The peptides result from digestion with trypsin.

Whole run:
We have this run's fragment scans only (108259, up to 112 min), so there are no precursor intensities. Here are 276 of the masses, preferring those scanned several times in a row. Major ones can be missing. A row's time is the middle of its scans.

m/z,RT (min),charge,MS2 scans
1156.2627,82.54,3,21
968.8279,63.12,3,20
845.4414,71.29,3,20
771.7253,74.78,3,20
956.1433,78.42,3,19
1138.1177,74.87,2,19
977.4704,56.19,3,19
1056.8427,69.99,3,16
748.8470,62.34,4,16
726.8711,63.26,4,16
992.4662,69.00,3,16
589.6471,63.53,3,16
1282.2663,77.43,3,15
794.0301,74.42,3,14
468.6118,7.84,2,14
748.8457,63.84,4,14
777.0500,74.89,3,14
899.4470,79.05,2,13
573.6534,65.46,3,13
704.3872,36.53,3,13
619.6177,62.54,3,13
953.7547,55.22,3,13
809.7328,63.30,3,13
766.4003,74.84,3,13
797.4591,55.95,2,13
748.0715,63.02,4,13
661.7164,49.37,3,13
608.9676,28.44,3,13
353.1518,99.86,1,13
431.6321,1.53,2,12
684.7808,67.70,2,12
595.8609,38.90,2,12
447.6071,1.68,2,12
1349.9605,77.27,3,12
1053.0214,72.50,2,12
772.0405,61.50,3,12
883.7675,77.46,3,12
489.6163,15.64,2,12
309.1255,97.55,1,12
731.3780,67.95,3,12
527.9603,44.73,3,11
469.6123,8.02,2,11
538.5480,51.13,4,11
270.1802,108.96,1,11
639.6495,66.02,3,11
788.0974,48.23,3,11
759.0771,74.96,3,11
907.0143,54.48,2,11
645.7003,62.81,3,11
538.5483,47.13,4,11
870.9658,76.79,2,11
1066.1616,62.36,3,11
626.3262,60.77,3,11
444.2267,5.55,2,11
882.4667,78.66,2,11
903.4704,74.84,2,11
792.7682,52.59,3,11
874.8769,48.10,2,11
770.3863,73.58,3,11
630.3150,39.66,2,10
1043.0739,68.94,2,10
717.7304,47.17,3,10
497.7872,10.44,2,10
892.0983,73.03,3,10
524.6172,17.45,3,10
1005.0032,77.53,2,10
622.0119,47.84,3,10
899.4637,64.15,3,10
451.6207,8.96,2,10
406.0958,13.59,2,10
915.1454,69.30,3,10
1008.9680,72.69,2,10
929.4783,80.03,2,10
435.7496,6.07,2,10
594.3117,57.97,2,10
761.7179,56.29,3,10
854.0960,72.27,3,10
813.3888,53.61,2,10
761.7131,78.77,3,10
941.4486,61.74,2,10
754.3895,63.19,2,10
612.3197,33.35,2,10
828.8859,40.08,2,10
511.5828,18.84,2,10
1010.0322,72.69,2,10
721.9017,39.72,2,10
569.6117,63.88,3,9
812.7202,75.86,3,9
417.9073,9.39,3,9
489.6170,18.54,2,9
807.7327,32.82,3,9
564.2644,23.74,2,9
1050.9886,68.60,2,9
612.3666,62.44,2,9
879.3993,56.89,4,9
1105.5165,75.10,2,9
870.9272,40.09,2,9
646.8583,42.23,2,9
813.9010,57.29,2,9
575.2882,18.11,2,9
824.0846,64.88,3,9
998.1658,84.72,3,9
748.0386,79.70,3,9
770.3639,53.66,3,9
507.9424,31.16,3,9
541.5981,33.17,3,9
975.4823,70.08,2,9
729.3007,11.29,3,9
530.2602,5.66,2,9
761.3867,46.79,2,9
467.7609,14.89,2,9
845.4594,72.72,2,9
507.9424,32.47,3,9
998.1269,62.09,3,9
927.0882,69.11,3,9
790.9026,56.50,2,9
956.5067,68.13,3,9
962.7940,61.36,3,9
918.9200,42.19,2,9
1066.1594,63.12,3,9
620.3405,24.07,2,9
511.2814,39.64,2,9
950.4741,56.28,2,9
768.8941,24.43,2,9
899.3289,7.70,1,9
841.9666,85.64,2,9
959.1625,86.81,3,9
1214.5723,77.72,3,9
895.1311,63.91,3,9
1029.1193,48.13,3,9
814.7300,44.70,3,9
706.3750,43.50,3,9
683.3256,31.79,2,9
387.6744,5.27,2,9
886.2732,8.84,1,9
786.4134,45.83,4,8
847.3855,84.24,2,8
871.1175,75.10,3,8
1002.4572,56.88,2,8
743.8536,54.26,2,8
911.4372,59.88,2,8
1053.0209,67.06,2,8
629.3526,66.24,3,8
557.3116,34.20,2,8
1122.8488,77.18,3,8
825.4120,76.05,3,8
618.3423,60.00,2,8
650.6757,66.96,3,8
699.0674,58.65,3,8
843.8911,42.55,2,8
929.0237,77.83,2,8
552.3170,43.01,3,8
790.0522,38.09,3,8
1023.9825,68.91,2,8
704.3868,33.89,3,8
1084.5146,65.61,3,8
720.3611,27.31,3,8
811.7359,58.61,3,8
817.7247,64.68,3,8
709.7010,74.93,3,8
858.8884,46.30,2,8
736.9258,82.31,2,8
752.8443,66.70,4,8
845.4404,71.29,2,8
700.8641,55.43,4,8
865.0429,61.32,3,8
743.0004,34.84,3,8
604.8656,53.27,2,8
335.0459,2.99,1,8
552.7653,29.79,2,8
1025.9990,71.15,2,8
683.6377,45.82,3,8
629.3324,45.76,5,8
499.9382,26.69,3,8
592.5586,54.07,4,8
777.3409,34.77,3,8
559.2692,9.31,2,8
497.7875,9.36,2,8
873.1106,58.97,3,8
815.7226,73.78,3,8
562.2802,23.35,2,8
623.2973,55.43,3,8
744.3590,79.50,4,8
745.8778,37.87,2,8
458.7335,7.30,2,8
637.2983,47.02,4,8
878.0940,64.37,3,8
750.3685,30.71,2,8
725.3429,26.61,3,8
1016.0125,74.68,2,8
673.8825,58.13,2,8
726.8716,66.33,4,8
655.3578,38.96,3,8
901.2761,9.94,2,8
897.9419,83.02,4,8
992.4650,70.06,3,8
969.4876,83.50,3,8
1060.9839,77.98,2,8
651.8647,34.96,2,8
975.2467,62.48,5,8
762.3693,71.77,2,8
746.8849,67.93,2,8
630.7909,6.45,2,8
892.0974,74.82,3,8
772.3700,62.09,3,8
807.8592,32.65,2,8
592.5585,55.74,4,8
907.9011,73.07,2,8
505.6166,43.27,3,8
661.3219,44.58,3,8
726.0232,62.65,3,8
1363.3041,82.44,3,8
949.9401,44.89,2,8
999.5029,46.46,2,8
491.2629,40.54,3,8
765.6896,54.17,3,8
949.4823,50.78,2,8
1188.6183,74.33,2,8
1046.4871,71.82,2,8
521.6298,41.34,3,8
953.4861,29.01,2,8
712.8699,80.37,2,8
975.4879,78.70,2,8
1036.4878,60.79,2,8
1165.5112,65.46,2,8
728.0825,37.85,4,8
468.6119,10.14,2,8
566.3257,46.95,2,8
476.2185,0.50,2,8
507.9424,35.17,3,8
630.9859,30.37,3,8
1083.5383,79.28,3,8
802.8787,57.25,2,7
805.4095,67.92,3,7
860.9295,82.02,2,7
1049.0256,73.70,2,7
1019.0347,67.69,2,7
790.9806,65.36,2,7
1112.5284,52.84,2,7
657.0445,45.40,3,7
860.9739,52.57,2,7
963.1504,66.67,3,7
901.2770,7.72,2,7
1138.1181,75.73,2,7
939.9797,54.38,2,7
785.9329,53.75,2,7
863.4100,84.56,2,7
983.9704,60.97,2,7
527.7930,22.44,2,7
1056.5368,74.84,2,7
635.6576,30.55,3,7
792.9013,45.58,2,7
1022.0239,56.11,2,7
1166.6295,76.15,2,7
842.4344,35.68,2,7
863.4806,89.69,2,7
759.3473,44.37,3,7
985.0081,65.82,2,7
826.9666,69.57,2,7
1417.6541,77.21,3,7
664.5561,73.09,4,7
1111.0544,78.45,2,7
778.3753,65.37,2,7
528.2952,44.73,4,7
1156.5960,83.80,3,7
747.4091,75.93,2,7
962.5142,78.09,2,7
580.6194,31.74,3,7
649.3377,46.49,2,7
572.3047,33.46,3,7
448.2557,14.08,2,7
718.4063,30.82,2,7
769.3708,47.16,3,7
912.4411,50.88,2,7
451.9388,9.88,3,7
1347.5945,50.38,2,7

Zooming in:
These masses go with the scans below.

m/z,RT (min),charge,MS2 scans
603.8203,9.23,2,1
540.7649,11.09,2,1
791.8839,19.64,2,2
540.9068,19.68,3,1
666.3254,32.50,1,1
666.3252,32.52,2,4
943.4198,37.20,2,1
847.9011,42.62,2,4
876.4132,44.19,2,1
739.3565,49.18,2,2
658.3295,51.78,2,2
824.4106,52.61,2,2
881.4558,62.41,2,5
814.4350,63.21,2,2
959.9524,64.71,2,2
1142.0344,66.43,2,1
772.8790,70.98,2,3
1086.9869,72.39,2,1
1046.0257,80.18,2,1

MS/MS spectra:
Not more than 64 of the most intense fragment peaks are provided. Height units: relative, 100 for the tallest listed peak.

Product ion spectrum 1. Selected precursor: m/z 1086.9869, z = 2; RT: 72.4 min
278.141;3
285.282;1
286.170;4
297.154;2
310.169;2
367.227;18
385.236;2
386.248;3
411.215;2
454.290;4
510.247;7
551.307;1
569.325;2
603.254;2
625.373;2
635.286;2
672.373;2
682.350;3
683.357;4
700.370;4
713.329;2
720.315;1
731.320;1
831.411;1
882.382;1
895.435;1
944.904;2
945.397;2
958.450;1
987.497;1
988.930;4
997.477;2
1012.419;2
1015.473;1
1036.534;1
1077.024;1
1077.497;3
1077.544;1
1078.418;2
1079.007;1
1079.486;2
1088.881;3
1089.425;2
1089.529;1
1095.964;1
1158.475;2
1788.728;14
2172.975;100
Annotated peaks: 310.169: y2 | 510.247: y4 | 882.382: y7 | 1158.475: y9 | 1788.728: y14 | 286.170: b3 | 385.236: b4 | 569.325: b6 | 700.370: b7 | 1015.473: b9 | 367.227: b4-H2O | 551.307: b6-H2O | 682.350: b7-H2O | 997.477: b9-H2O
Peptide: VVSVPSMEWFEEQDAEYK
P(correct): 90%

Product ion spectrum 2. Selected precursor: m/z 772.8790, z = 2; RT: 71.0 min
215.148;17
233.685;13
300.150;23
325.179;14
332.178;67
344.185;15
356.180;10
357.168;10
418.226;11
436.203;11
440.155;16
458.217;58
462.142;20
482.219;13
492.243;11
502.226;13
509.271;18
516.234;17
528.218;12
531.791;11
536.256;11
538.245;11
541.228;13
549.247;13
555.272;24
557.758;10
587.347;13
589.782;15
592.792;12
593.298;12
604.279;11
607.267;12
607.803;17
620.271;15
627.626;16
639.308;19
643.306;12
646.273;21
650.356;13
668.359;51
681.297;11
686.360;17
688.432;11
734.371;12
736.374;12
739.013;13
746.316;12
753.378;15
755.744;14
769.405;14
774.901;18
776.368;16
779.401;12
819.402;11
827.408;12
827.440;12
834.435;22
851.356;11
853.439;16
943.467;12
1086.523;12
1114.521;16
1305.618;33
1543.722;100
Annotated peaks: 332.178: y3 | 776.368: y7 | 344.185: b3 | 458.217: b4 | 555.272: b5 | 668.359: b6 | 769.405: b7 | 1114.521: b10 | 538.245: b5-NH3 | 650.356: b6-H2O | 853.439: b8-NH3 | 1086.523: a10
Peptide: TLENPLTTDEVAEI
P(correct): 99%

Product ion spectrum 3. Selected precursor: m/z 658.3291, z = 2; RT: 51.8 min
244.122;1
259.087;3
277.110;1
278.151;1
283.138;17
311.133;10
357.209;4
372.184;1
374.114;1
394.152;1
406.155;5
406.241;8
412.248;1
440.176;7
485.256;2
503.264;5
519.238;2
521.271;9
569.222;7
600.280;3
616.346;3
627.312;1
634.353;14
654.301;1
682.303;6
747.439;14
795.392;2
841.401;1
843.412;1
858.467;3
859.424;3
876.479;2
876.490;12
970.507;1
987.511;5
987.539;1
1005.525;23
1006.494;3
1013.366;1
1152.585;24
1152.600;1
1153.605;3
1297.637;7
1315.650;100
Annotated peaks: 278.151: y2 | 406.241: y3 | 521.271: y4 | 634.353: y5 | 747.439: y6 | 876.490: y7 | 1005.525: y8 | 503.264: y8²⁺ | 1152.600: y9 | 311.133: b2 | 440.176: b3 | 569.222: b4 | 682.303: b5 | 795.392: b6 | 616.346: y5-H2O | 858.467: y7-H2O | 987.511: y8-H2O | 283.138: a2 | 1315.650: prec | 357.209: internal IDK | 406.155: internal FEQ(+0.98) | 485.256: internal EQ(+0.98)LI | 519.238: internal FEQ(+0.98)L
Peptide: YFEQ(+0.98)LIDKMK
P(correct): 99%

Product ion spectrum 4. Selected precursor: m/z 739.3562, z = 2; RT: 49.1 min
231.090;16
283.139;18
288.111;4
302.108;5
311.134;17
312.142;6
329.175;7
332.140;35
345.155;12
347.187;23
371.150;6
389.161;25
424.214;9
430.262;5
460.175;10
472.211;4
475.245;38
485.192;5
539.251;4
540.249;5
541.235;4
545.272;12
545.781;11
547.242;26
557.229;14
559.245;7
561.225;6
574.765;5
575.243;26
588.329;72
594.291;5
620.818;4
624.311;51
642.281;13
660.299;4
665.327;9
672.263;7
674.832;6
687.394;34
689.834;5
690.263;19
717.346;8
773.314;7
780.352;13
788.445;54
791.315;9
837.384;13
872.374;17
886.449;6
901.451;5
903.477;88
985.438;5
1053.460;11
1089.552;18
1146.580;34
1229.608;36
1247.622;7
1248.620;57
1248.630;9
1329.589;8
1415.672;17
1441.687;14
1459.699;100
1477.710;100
Annotated peaks: 347.187: y3 | 475.245: y4 | 588.329: y5 | 687.394: y6 | 788.445: y7 | 903.477: y8 | 1089.552: y9 | 545.272: y9²⁺ | 1146.580: y10 | 1247.622: y11 | 624.311: y11²⁺ | 332.140: b3 | 389.161: b4 | 575.243: b5 | 690.263: b6 | 791.315: b7 | 329.175: y3-H2O | 886.449: y8-NH3 | 1229.608: y11-H2O | 371.150: b4-H2O | 557.229: b5-H2O | 672.263: b6-H2O | 773.314: b7-H2O | 872.374: b8-H2O | 985.438: b9-H2O | 547.242: a5 | 1477.710: prec | 302.108: internal WD | 460.175: internal TGWD | 1248.630: y11 isotope
Peptide: TETGWDTVLQEAK
P(correct): 99%

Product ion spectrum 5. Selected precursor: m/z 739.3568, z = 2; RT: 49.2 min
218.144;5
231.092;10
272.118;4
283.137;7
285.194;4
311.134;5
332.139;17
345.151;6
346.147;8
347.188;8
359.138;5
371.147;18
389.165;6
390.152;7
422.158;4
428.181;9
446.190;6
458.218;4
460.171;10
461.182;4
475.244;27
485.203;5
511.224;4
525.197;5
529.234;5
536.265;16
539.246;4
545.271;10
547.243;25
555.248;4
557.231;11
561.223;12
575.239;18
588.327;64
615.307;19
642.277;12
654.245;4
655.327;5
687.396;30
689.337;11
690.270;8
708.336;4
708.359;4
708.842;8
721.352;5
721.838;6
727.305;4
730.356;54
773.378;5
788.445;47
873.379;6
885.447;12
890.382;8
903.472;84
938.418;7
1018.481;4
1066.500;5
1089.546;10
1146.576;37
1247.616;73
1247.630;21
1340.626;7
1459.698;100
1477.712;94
Same precursor as scan 4 and at about the same time. Shared peaks include that scan's y5, y6, y7, y8, y9, y9²⁺, y10 and y11.
Annotated peaks: 218.144: y2 | 347.188: y3 | 475.244: y4 | 588.327: y5 | 687.396: y6 | 788.445: y7 | 903.472: y8 | 1089.546: y9 | 545.271: y9²⁺ | 1146.576: y10 | 1247.630: y11 | 231.092: b2 | 332.139: b3 | 389.165: b4 | 575.239: b5 | 690.270: b6 | 890.382: b8 | 458.218: y4-NH3 | 885.447: y8-H2O | 536.265: y9-H2O²⁺ | 615.307: y11-H2O²⁺ | 371.147: b4-H2O | 557.231: b5-H2O | 547.243: a5 | 730.356: prec-H2O²⁺ | 1477.712: prec | 345.151: internal TGW
Peptide: TETGWDTVLQEAK
P(correct): 99%

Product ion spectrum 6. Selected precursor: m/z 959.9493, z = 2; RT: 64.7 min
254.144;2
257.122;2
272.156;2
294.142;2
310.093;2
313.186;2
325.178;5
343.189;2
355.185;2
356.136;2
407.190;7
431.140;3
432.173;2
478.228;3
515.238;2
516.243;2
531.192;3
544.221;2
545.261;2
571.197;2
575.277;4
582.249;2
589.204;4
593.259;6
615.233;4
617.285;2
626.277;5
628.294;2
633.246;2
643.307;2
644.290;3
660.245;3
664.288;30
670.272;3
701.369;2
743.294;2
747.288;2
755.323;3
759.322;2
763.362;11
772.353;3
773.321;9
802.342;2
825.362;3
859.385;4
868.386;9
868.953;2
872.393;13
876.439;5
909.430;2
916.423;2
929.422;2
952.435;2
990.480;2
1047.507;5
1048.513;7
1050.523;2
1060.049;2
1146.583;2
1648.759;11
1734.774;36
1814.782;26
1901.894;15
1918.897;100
Annotated peaks: 407.190: y3 | 478.228: y4 | 593.259: y5 | 664.288: y6 | 763.362: y7 | 876.439: y8 | 990.480: y9 | 1047.507: y10 | 1146.583: y11 | 1734.774: y17 | 272.156: b3 | 343.189: b4 | 515.238: b6 | 644.290: b7 | 773.321: b8 | 872.393: b9 | 929.422: b10 | 859.385: y17-NH3²⁺ | 254.144: b3-H2O | 325.178: b4-H2O | 626.277: b7-H2O | 755.323: b8-H2O | 1918.897: prec | 431.140: internal GDEE
Peptide: AISAGDEEVGNLVADAMEK
P(correct): 99%

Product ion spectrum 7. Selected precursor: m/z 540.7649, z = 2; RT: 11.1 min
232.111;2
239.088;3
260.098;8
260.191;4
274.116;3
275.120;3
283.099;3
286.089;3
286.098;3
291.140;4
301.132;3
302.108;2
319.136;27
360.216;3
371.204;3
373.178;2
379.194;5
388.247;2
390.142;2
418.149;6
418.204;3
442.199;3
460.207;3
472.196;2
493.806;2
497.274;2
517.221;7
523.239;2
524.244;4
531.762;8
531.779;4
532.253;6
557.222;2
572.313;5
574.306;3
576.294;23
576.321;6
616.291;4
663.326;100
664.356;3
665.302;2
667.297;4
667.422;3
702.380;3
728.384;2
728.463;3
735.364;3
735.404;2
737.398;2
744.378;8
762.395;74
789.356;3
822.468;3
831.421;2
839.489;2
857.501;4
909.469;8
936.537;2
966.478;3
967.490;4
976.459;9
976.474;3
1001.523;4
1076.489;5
Annotated peaks: 360.216: y3 | 576.294: y5 | 663.326: y6 | 762.395: y7 | 909.469: y8 | 966.478: y9 | 319.136: b3 | 418.204: b4 | 744.378: y7-H2O | 301.132: b3-H2O | 302.108: b3-NH3 | 291.140: a3 | 531.762: prec-H2O²⁺ | 532.253: prec-NH3²⁺
Peptide: NGFVSSENVK
P(correct): 99%

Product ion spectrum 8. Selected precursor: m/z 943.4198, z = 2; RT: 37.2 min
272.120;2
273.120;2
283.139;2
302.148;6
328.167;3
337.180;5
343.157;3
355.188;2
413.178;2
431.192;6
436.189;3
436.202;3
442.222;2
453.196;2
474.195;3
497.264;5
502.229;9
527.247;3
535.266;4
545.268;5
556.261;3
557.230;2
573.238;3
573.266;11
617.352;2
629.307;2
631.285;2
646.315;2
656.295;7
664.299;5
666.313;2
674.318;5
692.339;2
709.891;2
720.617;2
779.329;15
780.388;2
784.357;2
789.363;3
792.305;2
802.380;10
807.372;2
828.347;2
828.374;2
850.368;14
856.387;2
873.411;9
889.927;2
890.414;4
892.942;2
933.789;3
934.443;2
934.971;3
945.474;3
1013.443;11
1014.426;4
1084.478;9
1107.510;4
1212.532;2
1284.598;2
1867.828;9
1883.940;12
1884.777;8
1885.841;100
Annotated peaks: 436.202: y3 | 535.266: y4 | 664.299: y5 | 779.329: y6 | 850.368: y7 | 1013.443: y8 | 1084.478: y9 | 1212.532: y10 | 828.374: y15²⁺ | 302.148: b3 | 431.192: b4 | 502.229: b5 | 573.266: b6 | 674.318: b7 | 802.380: b8 | 873.411: b9 | 1107.510: b11 | 413.178: b4-H2O | 656.295: b7-H2O | 784.357: b8-H2O | 856.387: b9-NH3 | 1885.841: prec
Peptide: VMAEAATQAYADEVC(+57.02)TR
P(correct): 99%

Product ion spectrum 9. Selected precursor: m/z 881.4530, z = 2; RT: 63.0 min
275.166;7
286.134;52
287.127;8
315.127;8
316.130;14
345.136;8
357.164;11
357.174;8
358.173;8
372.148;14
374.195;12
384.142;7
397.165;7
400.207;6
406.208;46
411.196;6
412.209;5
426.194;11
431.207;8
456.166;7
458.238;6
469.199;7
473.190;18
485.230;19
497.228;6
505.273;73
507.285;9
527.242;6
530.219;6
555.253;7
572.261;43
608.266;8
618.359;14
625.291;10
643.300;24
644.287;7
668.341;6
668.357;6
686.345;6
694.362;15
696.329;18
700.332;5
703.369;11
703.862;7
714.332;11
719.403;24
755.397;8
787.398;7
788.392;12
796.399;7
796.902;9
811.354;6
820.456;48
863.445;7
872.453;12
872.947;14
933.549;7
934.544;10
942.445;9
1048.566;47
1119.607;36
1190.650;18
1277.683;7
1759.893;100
Annotated peaks: 275.166: y2 | 406.208: y3 | 505.273: y4 | 618.359: y5 | 719.403: y6 | 820.456: y7 | 933.549: y8 | 1048.566: y9 | 1119.607: y10 | 1190.650: y11 | 1277.683: y12 | 703.369: y13²⁺ | 796.399: y15²⁺ | 286.134: b3 | 357.174: b4 | 485.230: b5 | 572.261: b6 | 643.300: b7 | 714.332: b8 | 942.445: b10 | 694.362: y13-H2O²⁺ | 787.398: y15-H2O²⁺ | 625.291: b7-H2O | 696.329: b8-H2O | 811.354: b9-H2O | 686.345: a8 | 872.453: prec-H2O²⁺ | 872.947: prec-NH3²⁺ | 315.127: internal DAQ | 345.136: internal SAAD | 358.173: internal AQSA | 796.902: y15²⁺ isotope
Peptide: GIDAQSAADITTIVMQK
P(correct): 99%

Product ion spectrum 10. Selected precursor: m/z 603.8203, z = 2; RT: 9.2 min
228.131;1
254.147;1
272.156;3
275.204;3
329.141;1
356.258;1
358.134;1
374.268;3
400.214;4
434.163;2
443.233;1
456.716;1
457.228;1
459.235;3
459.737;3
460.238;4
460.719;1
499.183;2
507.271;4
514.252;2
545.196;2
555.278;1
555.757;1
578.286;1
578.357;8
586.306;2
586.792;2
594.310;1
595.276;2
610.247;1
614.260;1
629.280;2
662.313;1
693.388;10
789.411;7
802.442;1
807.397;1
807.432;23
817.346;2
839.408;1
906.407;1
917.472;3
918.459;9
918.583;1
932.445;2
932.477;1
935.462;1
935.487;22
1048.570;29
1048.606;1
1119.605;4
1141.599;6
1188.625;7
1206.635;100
Annotated peaks: 275.204: y2 | 374.268: y3 | 578.357: y5 | 693.388: y6 | 807.432: y7 | 935.487: y8 | 1048.570: y9 | 1119.605: y10 | 272.156: b3 | 400.214: b4 | 514.252: b5 | 629.280: b6 | 932.445: b9 | 789.411: y7-H2O | 917.472: y8-H2O | 918.459: y8-NH3 | 459.235: y8-H2O²⁺ | 459.737: y8-NH3²⁺ | 254.147: b3-H2O | 1206.635: prec | 358.134: internal QND | 434.163: internal NDGF
Peptide: SALQNDGFVKK
P(correct): 99%

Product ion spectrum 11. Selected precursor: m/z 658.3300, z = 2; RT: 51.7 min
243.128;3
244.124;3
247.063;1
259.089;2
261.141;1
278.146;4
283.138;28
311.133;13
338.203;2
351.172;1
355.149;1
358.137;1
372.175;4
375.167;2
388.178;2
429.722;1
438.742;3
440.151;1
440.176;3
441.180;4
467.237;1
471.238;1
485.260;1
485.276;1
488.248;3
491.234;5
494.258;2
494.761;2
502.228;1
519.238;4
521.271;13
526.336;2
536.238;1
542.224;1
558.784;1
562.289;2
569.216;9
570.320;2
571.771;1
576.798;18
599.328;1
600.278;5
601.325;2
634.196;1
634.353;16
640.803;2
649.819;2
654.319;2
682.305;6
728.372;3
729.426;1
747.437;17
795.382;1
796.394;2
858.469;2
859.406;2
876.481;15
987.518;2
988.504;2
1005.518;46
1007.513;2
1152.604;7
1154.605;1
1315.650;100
Same precursor as scan 3 and at about the same time. The peaks in common include that scan's b6, y2, y4, y5, y6, y7, y8 and y9.
Annotated peaks: 278.146: y2 | 521.271: y4 | 634.353: y5 | 747.437: y6 | 876.481: y7 | 438.742: y7²⁺ | 1005.518: y8 | 1152.604: y9 | 576.798: y9²⁺ | 311.133: b2 | 440.176: b3 | 569.216: b4 | 682.305: b5 | 795.382: b6 | 729.426: y6-H2O | 858.469: y7-H2O | 987.518: y8-H2O | 988.504: y8-NH3 | 494.258: y8-H2O²⁺ | 494.761: y8-NH3²⁺ | 283.138: a2 | 649.819: prec-NH3²⁺ | 1315.650: prec | 259.089: internal EQ(+0.98) | 372.175: internal EQ(+0.98)L | 375.167: internal DKM | 471.238: internal Q(+0.98)LID | 485.260: internal EQ(+0.98)LI | 488.248: internal IDKM | 519.238: internal FEQ(+0.98)L
Peptide: YFEQ(+0.98)LIDKMK
P(correct): 99%

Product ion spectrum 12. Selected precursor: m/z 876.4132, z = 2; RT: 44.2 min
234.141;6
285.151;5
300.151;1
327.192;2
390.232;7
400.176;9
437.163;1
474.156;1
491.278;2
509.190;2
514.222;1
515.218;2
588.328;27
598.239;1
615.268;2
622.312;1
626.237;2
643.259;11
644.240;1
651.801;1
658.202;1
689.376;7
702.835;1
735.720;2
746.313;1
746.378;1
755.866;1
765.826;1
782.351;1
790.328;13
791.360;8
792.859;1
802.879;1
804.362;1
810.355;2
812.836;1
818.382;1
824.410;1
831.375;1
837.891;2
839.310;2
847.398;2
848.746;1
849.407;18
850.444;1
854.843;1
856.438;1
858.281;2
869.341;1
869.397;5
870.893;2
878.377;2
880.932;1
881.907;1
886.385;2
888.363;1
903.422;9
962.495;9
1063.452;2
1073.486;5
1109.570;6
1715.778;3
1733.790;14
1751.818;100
Annotated peaks: 234.141: y2 | 390.232: y4 | 491.278: y5 | 588.328: y6 | 689.376: y7 | 849.407: y8 | 962.495: y9 | 1109.570: y10 | 791.360: y14²⁺ | 285.151: b2 | 400.176: b3 | 514.222: b4 | 643.259: b5 | 790.328: b6 | 903.422: b7 | 1063.452: b8 | 782.351: y14-H2O²⁺ | 626.237: b5-NH3 | 886.385: b7-NH3 | 615.268: a5 | 1751.818: prec | 300.151: internal TPT
Peptide: (+57.02)-LNDNEFLC(+57.02)TPTGVSK
P(correct): 90%

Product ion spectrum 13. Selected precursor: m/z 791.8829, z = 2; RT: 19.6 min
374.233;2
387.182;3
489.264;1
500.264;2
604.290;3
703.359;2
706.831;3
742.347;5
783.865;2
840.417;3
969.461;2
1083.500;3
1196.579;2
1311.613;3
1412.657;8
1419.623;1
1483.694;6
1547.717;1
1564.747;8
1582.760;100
Annotated peaks: 374.233: y3 | 489.264: y4 | 604.290: y5 | 703.359: y6 | 840.417: y7 | 969.461: y8 | 1083.500: y9 | 1196.579: y10 | 1311.613: y11 | 1412.657: y12 | 706.831: y12²⁺ | 1483.694: y13 | 742.347: y13²⁺ | 387.182: b4 | 500.264: b5 | 1419.623: b13-NH3 | 1582.760: prec
Peptide: VATDINEHVDDINK
P(correct): 99%

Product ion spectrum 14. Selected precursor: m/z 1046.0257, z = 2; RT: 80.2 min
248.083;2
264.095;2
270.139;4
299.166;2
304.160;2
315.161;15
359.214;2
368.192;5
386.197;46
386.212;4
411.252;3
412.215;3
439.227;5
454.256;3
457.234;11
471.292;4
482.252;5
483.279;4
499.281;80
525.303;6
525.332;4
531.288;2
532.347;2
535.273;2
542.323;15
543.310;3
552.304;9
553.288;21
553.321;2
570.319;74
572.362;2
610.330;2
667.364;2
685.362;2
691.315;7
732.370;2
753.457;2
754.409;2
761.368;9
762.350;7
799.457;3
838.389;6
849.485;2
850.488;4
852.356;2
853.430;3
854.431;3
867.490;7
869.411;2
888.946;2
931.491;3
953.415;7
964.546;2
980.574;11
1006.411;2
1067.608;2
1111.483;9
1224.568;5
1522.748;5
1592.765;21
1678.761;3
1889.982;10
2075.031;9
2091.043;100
Annotated peaks: 304.160: y2 | 531.288: y4 | 691.315: y5 | 838.389: y6 | 953.415: y7 | 1111.483: y9 | 1224.568: y10 | 761.368: y13²⁺ | 1592.765: y14 | 853.430: y15²⁺ | 888.946: y16²⁺ | 1889.982: y17 | 315.161: b3 | 386.197: b4 | 499.281: b5 | 570.319: b6 | 754.409: b8 | 867.490: b9 | 980.574: b10 | 1067.608: b11 | 368.192: b4-H2O | 482.252: b5-NH3 | 552.304: b6-H2O | 553.288: b6-NH3 | 849.485: b9-H2O | 471.292: a5 | 2091.043: prec
Peptide: SNIAIAPSILSADFC(+57.02)NLER
P(correct): 99%

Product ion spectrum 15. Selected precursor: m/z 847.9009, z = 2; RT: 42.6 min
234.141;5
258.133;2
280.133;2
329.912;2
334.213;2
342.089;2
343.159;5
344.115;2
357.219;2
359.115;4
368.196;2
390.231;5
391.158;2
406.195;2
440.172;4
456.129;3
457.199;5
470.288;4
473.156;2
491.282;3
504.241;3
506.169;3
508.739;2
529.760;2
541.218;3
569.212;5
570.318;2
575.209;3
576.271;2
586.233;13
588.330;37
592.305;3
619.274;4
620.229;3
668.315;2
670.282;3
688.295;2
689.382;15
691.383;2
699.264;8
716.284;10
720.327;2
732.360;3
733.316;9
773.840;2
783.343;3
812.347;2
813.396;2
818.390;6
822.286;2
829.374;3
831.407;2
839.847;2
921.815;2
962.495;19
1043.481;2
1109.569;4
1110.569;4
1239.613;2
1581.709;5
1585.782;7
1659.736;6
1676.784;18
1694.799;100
Compared with scan 12, the neutral mass is about 57.02 Da lighter. Recurring here: scan 12's y2, y4, y5, y6, y7, y9 and y10. Shifted by that mass: scan 12's b3 to 343.159, b4 to 457.199, b5 to 586.233, b6 to 733.316.
Annotated peaks: 234.141: y2 | 390.231: y4 | 491.282: y5 | 588.330: y6 | 689.382: y7 | 962.495: y9 | 1109.569: y10 | 1581.709: y14 | 343.159: b3 | 457.199: b4 | 586.233: b5 | 733.316: b6 | 570.318: y6-H2O | 831.407: y8-H2O | 668.315: y12-NH3²⁺ | 440.172: b4-NH3 | 569.212: b5-NH3 | 716.284: b6-NH3 | 829.374: b7-NH3 | 1694.799: prec | 391.158: internal NEF | 473.156: internal NDNE | 504.241: internal NEFL | 1110.569: y10 isotope
Peptide: LNDNEFLC(+57.02)TPTGVSK
P(correct): 99%

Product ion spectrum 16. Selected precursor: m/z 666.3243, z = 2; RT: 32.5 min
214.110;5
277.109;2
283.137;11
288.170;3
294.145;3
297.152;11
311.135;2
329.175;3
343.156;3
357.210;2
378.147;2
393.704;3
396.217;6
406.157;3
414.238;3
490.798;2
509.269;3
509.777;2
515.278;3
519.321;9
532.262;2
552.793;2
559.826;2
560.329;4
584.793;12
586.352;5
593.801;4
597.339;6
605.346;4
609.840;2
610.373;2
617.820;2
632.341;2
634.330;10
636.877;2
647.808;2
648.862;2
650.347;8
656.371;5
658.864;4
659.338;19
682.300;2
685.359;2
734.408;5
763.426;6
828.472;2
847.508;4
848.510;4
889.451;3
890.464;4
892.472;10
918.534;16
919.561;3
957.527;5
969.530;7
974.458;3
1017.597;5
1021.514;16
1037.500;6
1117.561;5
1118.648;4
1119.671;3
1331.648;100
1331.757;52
Compared with scan 11, the neutral mass is about 15.99 Da heavier. The peaks in common include that scan's b2 and b5. Shifted by that mass, divided by the ion's charge: scan 11's y5 to 650.347, y6 to 763.426, y7 to 892.472, y8 to 1021.514, y9²⁺ to 584.793.
Annotated peaks: 294.145: y2 | 650.347: y5 | 763.426: y6 | 892.472: y7 | 1021.514: y8 | 584.793: y9²⁺ | 311.135: b2 | 682.300: b5 | 586.352: y5-CH4SO | 632.341: y5-H2O | 828.472: y7-CH4SO | 552.793: y9-CH4SO²⁺ | 1331.648: prec
Peptide: YFEQ(+0.98)LIDKM(+15.99)K
P(correct): 85%

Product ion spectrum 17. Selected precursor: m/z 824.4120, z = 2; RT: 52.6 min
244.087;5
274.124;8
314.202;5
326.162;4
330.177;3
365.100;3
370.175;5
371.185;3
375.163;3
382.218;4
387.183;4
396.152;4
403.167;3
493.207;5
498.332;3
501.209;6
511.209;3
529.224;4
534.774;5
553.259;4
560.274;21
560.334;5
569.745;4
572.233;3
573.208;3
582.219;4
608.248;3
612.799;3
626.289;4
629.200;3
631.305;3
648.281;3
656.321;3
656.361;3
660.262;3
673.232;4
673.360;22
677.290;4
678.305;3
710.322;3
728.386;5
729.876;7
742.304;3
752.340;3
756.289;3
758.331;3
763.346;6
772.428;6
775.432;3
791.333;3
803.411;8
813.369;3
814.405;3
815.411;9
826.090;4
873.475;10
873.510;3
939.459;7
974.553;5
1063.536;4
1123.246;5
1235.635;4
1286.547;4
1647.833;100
Annotated peaks: 560.274: y7 | 673.360: y8 | 772.428: y9 | 873.475: y10 | 529.224: b5 | 511.209: b5-H2O | 758.331: b7-NH3 | 815.411: prec-H2O²⁺ | 1647.833: prec
Peptide: LNEGDFVTVIGGNGAGK
P(correct): 90%

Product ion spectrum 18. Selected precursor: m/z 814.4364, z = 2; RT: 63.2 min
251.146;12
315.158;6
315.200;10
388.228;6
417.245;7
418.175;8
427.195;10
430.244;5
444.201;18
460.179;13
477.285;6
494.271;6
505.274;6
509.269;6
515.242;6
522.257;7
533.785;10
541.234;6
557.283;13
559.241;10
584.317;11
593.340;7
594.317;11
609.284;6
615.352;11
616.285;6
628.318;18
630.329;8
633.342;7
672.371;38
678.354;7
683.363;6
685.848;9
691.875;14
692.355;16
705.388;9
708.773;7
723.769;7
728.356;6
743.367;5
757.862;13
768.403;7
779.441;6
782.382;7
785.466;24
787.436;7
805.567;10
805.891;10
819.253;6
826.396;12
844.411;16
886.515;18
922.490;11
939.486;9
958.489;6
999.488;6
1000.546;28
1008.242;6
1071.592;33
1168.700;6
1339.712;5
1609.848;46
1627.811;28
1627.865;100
Annotated peaks: 388.228: y3 | 615.352: y5 | 672.371: y6 | 785.466: y7 | 886.515: y8 | 1000.546: y9 | 1071.592: y10 | 315.158: b3 | 444.201: b4 | 557.283: b5 | 628.318: b6 | 1339.712: b13 | 584.317: y11-NH3²⁺ | 691.875: y13-H2O²⁺ | 692.355: y13-NH3²⁺ | 826.396: b8-NH3 | 939.486: b9-NH3 | 1627.865: prec
Peptide: LNSELANTLGNLVNR
P(correct): 99%

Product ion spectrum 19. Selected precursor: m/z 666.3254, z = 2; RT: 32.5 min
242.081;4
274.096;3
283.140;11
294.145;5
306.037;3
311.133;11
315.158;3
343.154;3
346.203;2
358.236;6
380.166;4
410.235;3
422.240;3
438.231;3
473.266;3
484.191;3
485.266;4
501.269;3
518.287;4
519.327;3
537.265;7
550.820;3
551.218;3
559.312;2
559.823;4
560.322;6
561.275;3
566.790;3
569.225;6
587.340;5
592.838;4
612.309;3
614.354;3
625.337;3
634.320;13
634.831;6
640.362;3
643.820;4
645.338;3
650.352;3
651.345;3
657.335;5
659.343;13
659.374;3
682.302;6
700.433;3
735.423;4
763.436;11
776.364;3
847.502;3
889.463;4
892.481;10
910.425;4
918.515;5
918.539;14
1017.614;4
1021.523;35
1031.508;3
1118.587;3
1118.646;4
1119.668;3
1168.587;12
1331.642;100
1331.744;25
Same precursor as scan 16 and at about the same time. Shared peaks include scan 16's b5, y2, y5, y6, y7 and y8.
Annotated peaks: 294.145: y2 | 422.240: y3 | 537.265: y4 | 650.352: y5 | 763.436: y6 | 892.481: y7 | 1021.523: y8 | 1168.587: y9 | 569.225: b4 | 682.302: b5 | 910.425: b7 | 438.231: y7-NH3²⁺ | 551.218: b4-H2O | 283.140: a2 | 657.335: prec-H2O²⁺
Peptide: YFEQ(+0.98)LIDKM(+15.99)K
P(correct): 99%

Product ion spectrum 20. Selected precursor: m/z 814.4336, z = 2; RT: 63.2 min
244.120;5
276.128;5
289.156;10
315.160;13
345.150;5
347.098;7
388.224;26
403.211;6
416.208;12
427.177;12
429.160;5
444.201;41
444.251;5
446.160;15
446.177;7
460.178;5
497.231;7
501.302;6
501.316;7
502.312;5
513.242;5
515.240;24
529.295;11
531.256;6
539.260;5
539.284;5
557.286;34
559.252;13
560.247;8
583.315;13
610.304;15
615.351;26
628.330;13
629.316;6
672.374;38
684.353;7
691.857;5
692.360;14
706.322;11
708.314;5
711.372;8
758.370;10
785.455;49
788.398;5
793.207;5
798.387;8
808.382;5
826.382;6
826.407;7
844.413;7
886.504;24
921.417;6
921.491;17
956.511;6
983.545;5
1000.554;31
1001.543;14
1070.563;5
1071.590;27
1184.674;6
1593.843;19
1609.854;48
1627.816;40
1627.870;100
Same precursor as scan 18 and at about the same time. Shared peaks include scan 18's b6, y3, y5, y6, y7, y8, y9 and y10.
Annotated peaks: 289.156: y2 | 388.224: y3 | 501.316: y4 | 615.351: y5 | 672.374: y6 | 785.455: y7 | 886.504: y8 | 1000.554: y9 | 1071.590: y10 | 1184.674: y11 | 315.160: b3 | 444.201: b4 | 557.286: b5 | 628.330: b6 | 956.511: b9 | 983.545: y9-NH3 | 691.857: y13-H2O²⁺ | 692.360: y13-NH3²⁺ | 427.177: b4-NH3 | 539.284: b5-H2O | 610.304: b6-H2O | 826.382: b8-NH3 | 416.208: a4 | 529.295: a5 | 1627.870: prec
Peptide: LNSELANTLGNLVNR
P(correct): 99%

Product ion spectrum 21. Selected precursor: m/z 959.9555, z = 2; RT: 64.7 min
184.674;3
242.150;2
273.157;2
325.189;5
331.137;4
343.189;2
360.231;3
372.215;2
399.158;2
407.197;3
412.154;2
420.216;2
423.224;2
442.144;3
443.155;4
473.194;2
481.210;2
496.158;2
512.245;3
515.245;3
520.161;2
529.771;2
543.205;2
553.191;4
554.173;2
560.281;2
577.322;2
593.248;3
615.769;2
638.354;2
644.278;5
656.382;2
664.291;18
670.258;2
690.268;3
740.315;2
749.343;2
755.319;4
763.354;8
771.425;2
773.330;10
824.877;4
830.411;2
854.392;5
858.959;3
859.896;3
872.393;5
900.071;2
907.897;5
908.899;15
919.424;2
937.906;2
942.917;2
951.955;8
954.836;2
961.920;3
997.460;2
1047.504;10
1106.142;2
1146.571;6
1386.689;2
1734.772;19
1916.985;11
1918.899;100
Same precursor as scan 6 and at about the same time. Shared peaks include scan 6's b9, y3, y5, y6, y7, y10, y11 and y17.
Annotated peaks: 407.197: y3 | 593.248: y5 | 664.291: y6 | 763.354: y7 | 1047.504: y10 | 1146.571: y11 | 1734.772: y17 | 343.189: b4 | 515.245: b6 | 644.278: b7 | 773.330: b8 | 872.393: b9 | 325.189: b4-H2O | 755.319: b8-H2O | 854.392: b9-H2O | 1918.899: prec
Peptide: AISAGDEEVGNLVADAMEK
P(correct): 90%

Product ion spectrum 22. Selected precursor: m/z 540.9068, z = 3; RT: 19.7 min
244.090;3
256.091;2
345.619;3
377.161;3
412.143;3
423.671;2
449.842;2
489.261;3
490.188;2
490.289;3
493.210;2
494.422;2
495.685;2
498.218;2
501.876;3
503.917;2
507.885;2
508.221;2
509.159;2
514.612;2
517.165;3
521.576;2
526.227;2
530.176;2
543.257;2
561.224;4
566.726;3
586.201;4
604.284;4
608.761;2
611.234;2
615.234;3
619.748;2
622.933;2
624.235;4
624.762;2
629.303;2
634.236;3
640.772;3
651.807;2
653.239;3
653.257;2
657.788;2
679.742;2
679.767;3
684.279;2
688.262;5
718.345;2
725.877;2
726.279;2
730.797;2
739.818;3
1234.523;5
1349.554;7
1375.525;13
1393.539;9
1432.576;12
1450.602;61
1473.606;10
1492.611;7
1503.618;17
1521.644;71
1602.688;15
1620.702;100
Compared with scan 13, the neutral mass is about 37.95 Da heavier. Shared peaks include that scan's y4 and y5. Shifted by that mass: that scan's y10 to 1234.523, y11 to 1349.554, y12 to 1450.602, y13 to 1521.644.
Annotated peaks: 489.261: y4 | 604.284: y5 | 561.224: y9²⁺ | 1234.523: y10 | 1349.554: y11 | 1450.602: y12 | 1521.644: y13 | 507.885: y13³⁺ | 566.726: b10²⁺ | 624.235: b11²⁺ | 495.685: y8-NH3²⁺ | 608.761: y10-H2O²⁺ | 1432.576: y12-H2O | 1503.618: y13-H2O | 615.234: b11-H2O²⁺ | 1620.702: prec | 508.221: y13³⁺ isotope
Peptide: VATDINEHVDDINK and a calcium ion in place of two protons (+37.947 Da), position not fixed by the fragments
P(correct): 90%

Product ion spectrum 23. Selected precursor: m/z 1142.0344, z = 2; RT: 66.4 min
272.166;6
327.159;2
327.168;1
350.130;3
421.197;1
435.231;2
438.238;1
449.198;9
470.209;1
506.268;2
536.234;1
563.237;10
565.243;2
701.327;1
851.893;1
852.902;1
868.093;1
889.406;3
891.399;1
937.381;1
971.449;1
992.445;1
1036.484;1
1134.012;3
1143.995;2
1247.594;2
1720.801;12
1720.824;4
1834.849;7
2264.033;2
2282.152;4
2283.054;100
Annotated peaks: 272.166: y2 | 435.231: y3 | 506.268: y4 | 992.445: y8 | 1247.594: y11 | 1720.824: y15 | 1834.849: y16 | 350.130: b3 | 449.198: b4 | 563.237: b5 | 889.406: b8 | 1036.484: b9 | 851.893: y15-H2O²⁺ | 2283.054: prec
Peptide: SDFVNPTQFGPTEDLEAYPR
P(correct): 90%

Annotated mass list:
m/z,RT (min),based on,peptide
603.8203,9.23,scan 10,SALQNDGFVKK
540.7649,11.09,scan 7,NGFVSSENVK
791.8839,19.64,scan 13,VATDINEHVDDINK
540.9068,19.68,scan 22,"VATDINEHVDDINK and a calcium ion in place of two protons (+37.947 Da), position not fixed by the fragments"
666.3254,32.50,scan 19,YFEQ(+0.98)LIDKM(+15.99)K
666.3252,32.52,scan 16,YFEQ(+0.98)LIDKM(+15.99)K
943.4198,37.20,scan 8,VMAEAATQAYADEVC(+57.02)TR
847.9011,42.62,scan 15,LNDNEFLC(+57.02)TPTGVSK
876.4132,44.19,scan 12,(+57.02)-LNDNEFLC(+57.02)TPTGVSK
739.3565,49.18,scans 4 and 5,TETGWDTVLQEAK
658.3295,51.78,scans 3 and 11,YFEQ(+0.98)LIDKMK
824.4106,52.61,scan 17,LNEGDFVTVIGGNGAGK
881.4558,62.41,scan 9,GIDAQSAADITTIVMQK
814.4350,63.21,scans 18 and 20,LNSELANTLGNLVNR
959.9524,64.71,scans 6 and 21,AISAGDEEVGNLVADAMEK
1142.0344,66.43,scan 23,SDFVNPTQFGPTEDLEAYPR
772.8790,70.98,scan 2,TLENPLTTDEVAEI
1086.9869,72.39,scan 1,VVSVPSMEWFEEQDAEYK
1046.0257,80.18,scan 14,SNIAIAPSILSADFC(+57.02)NLER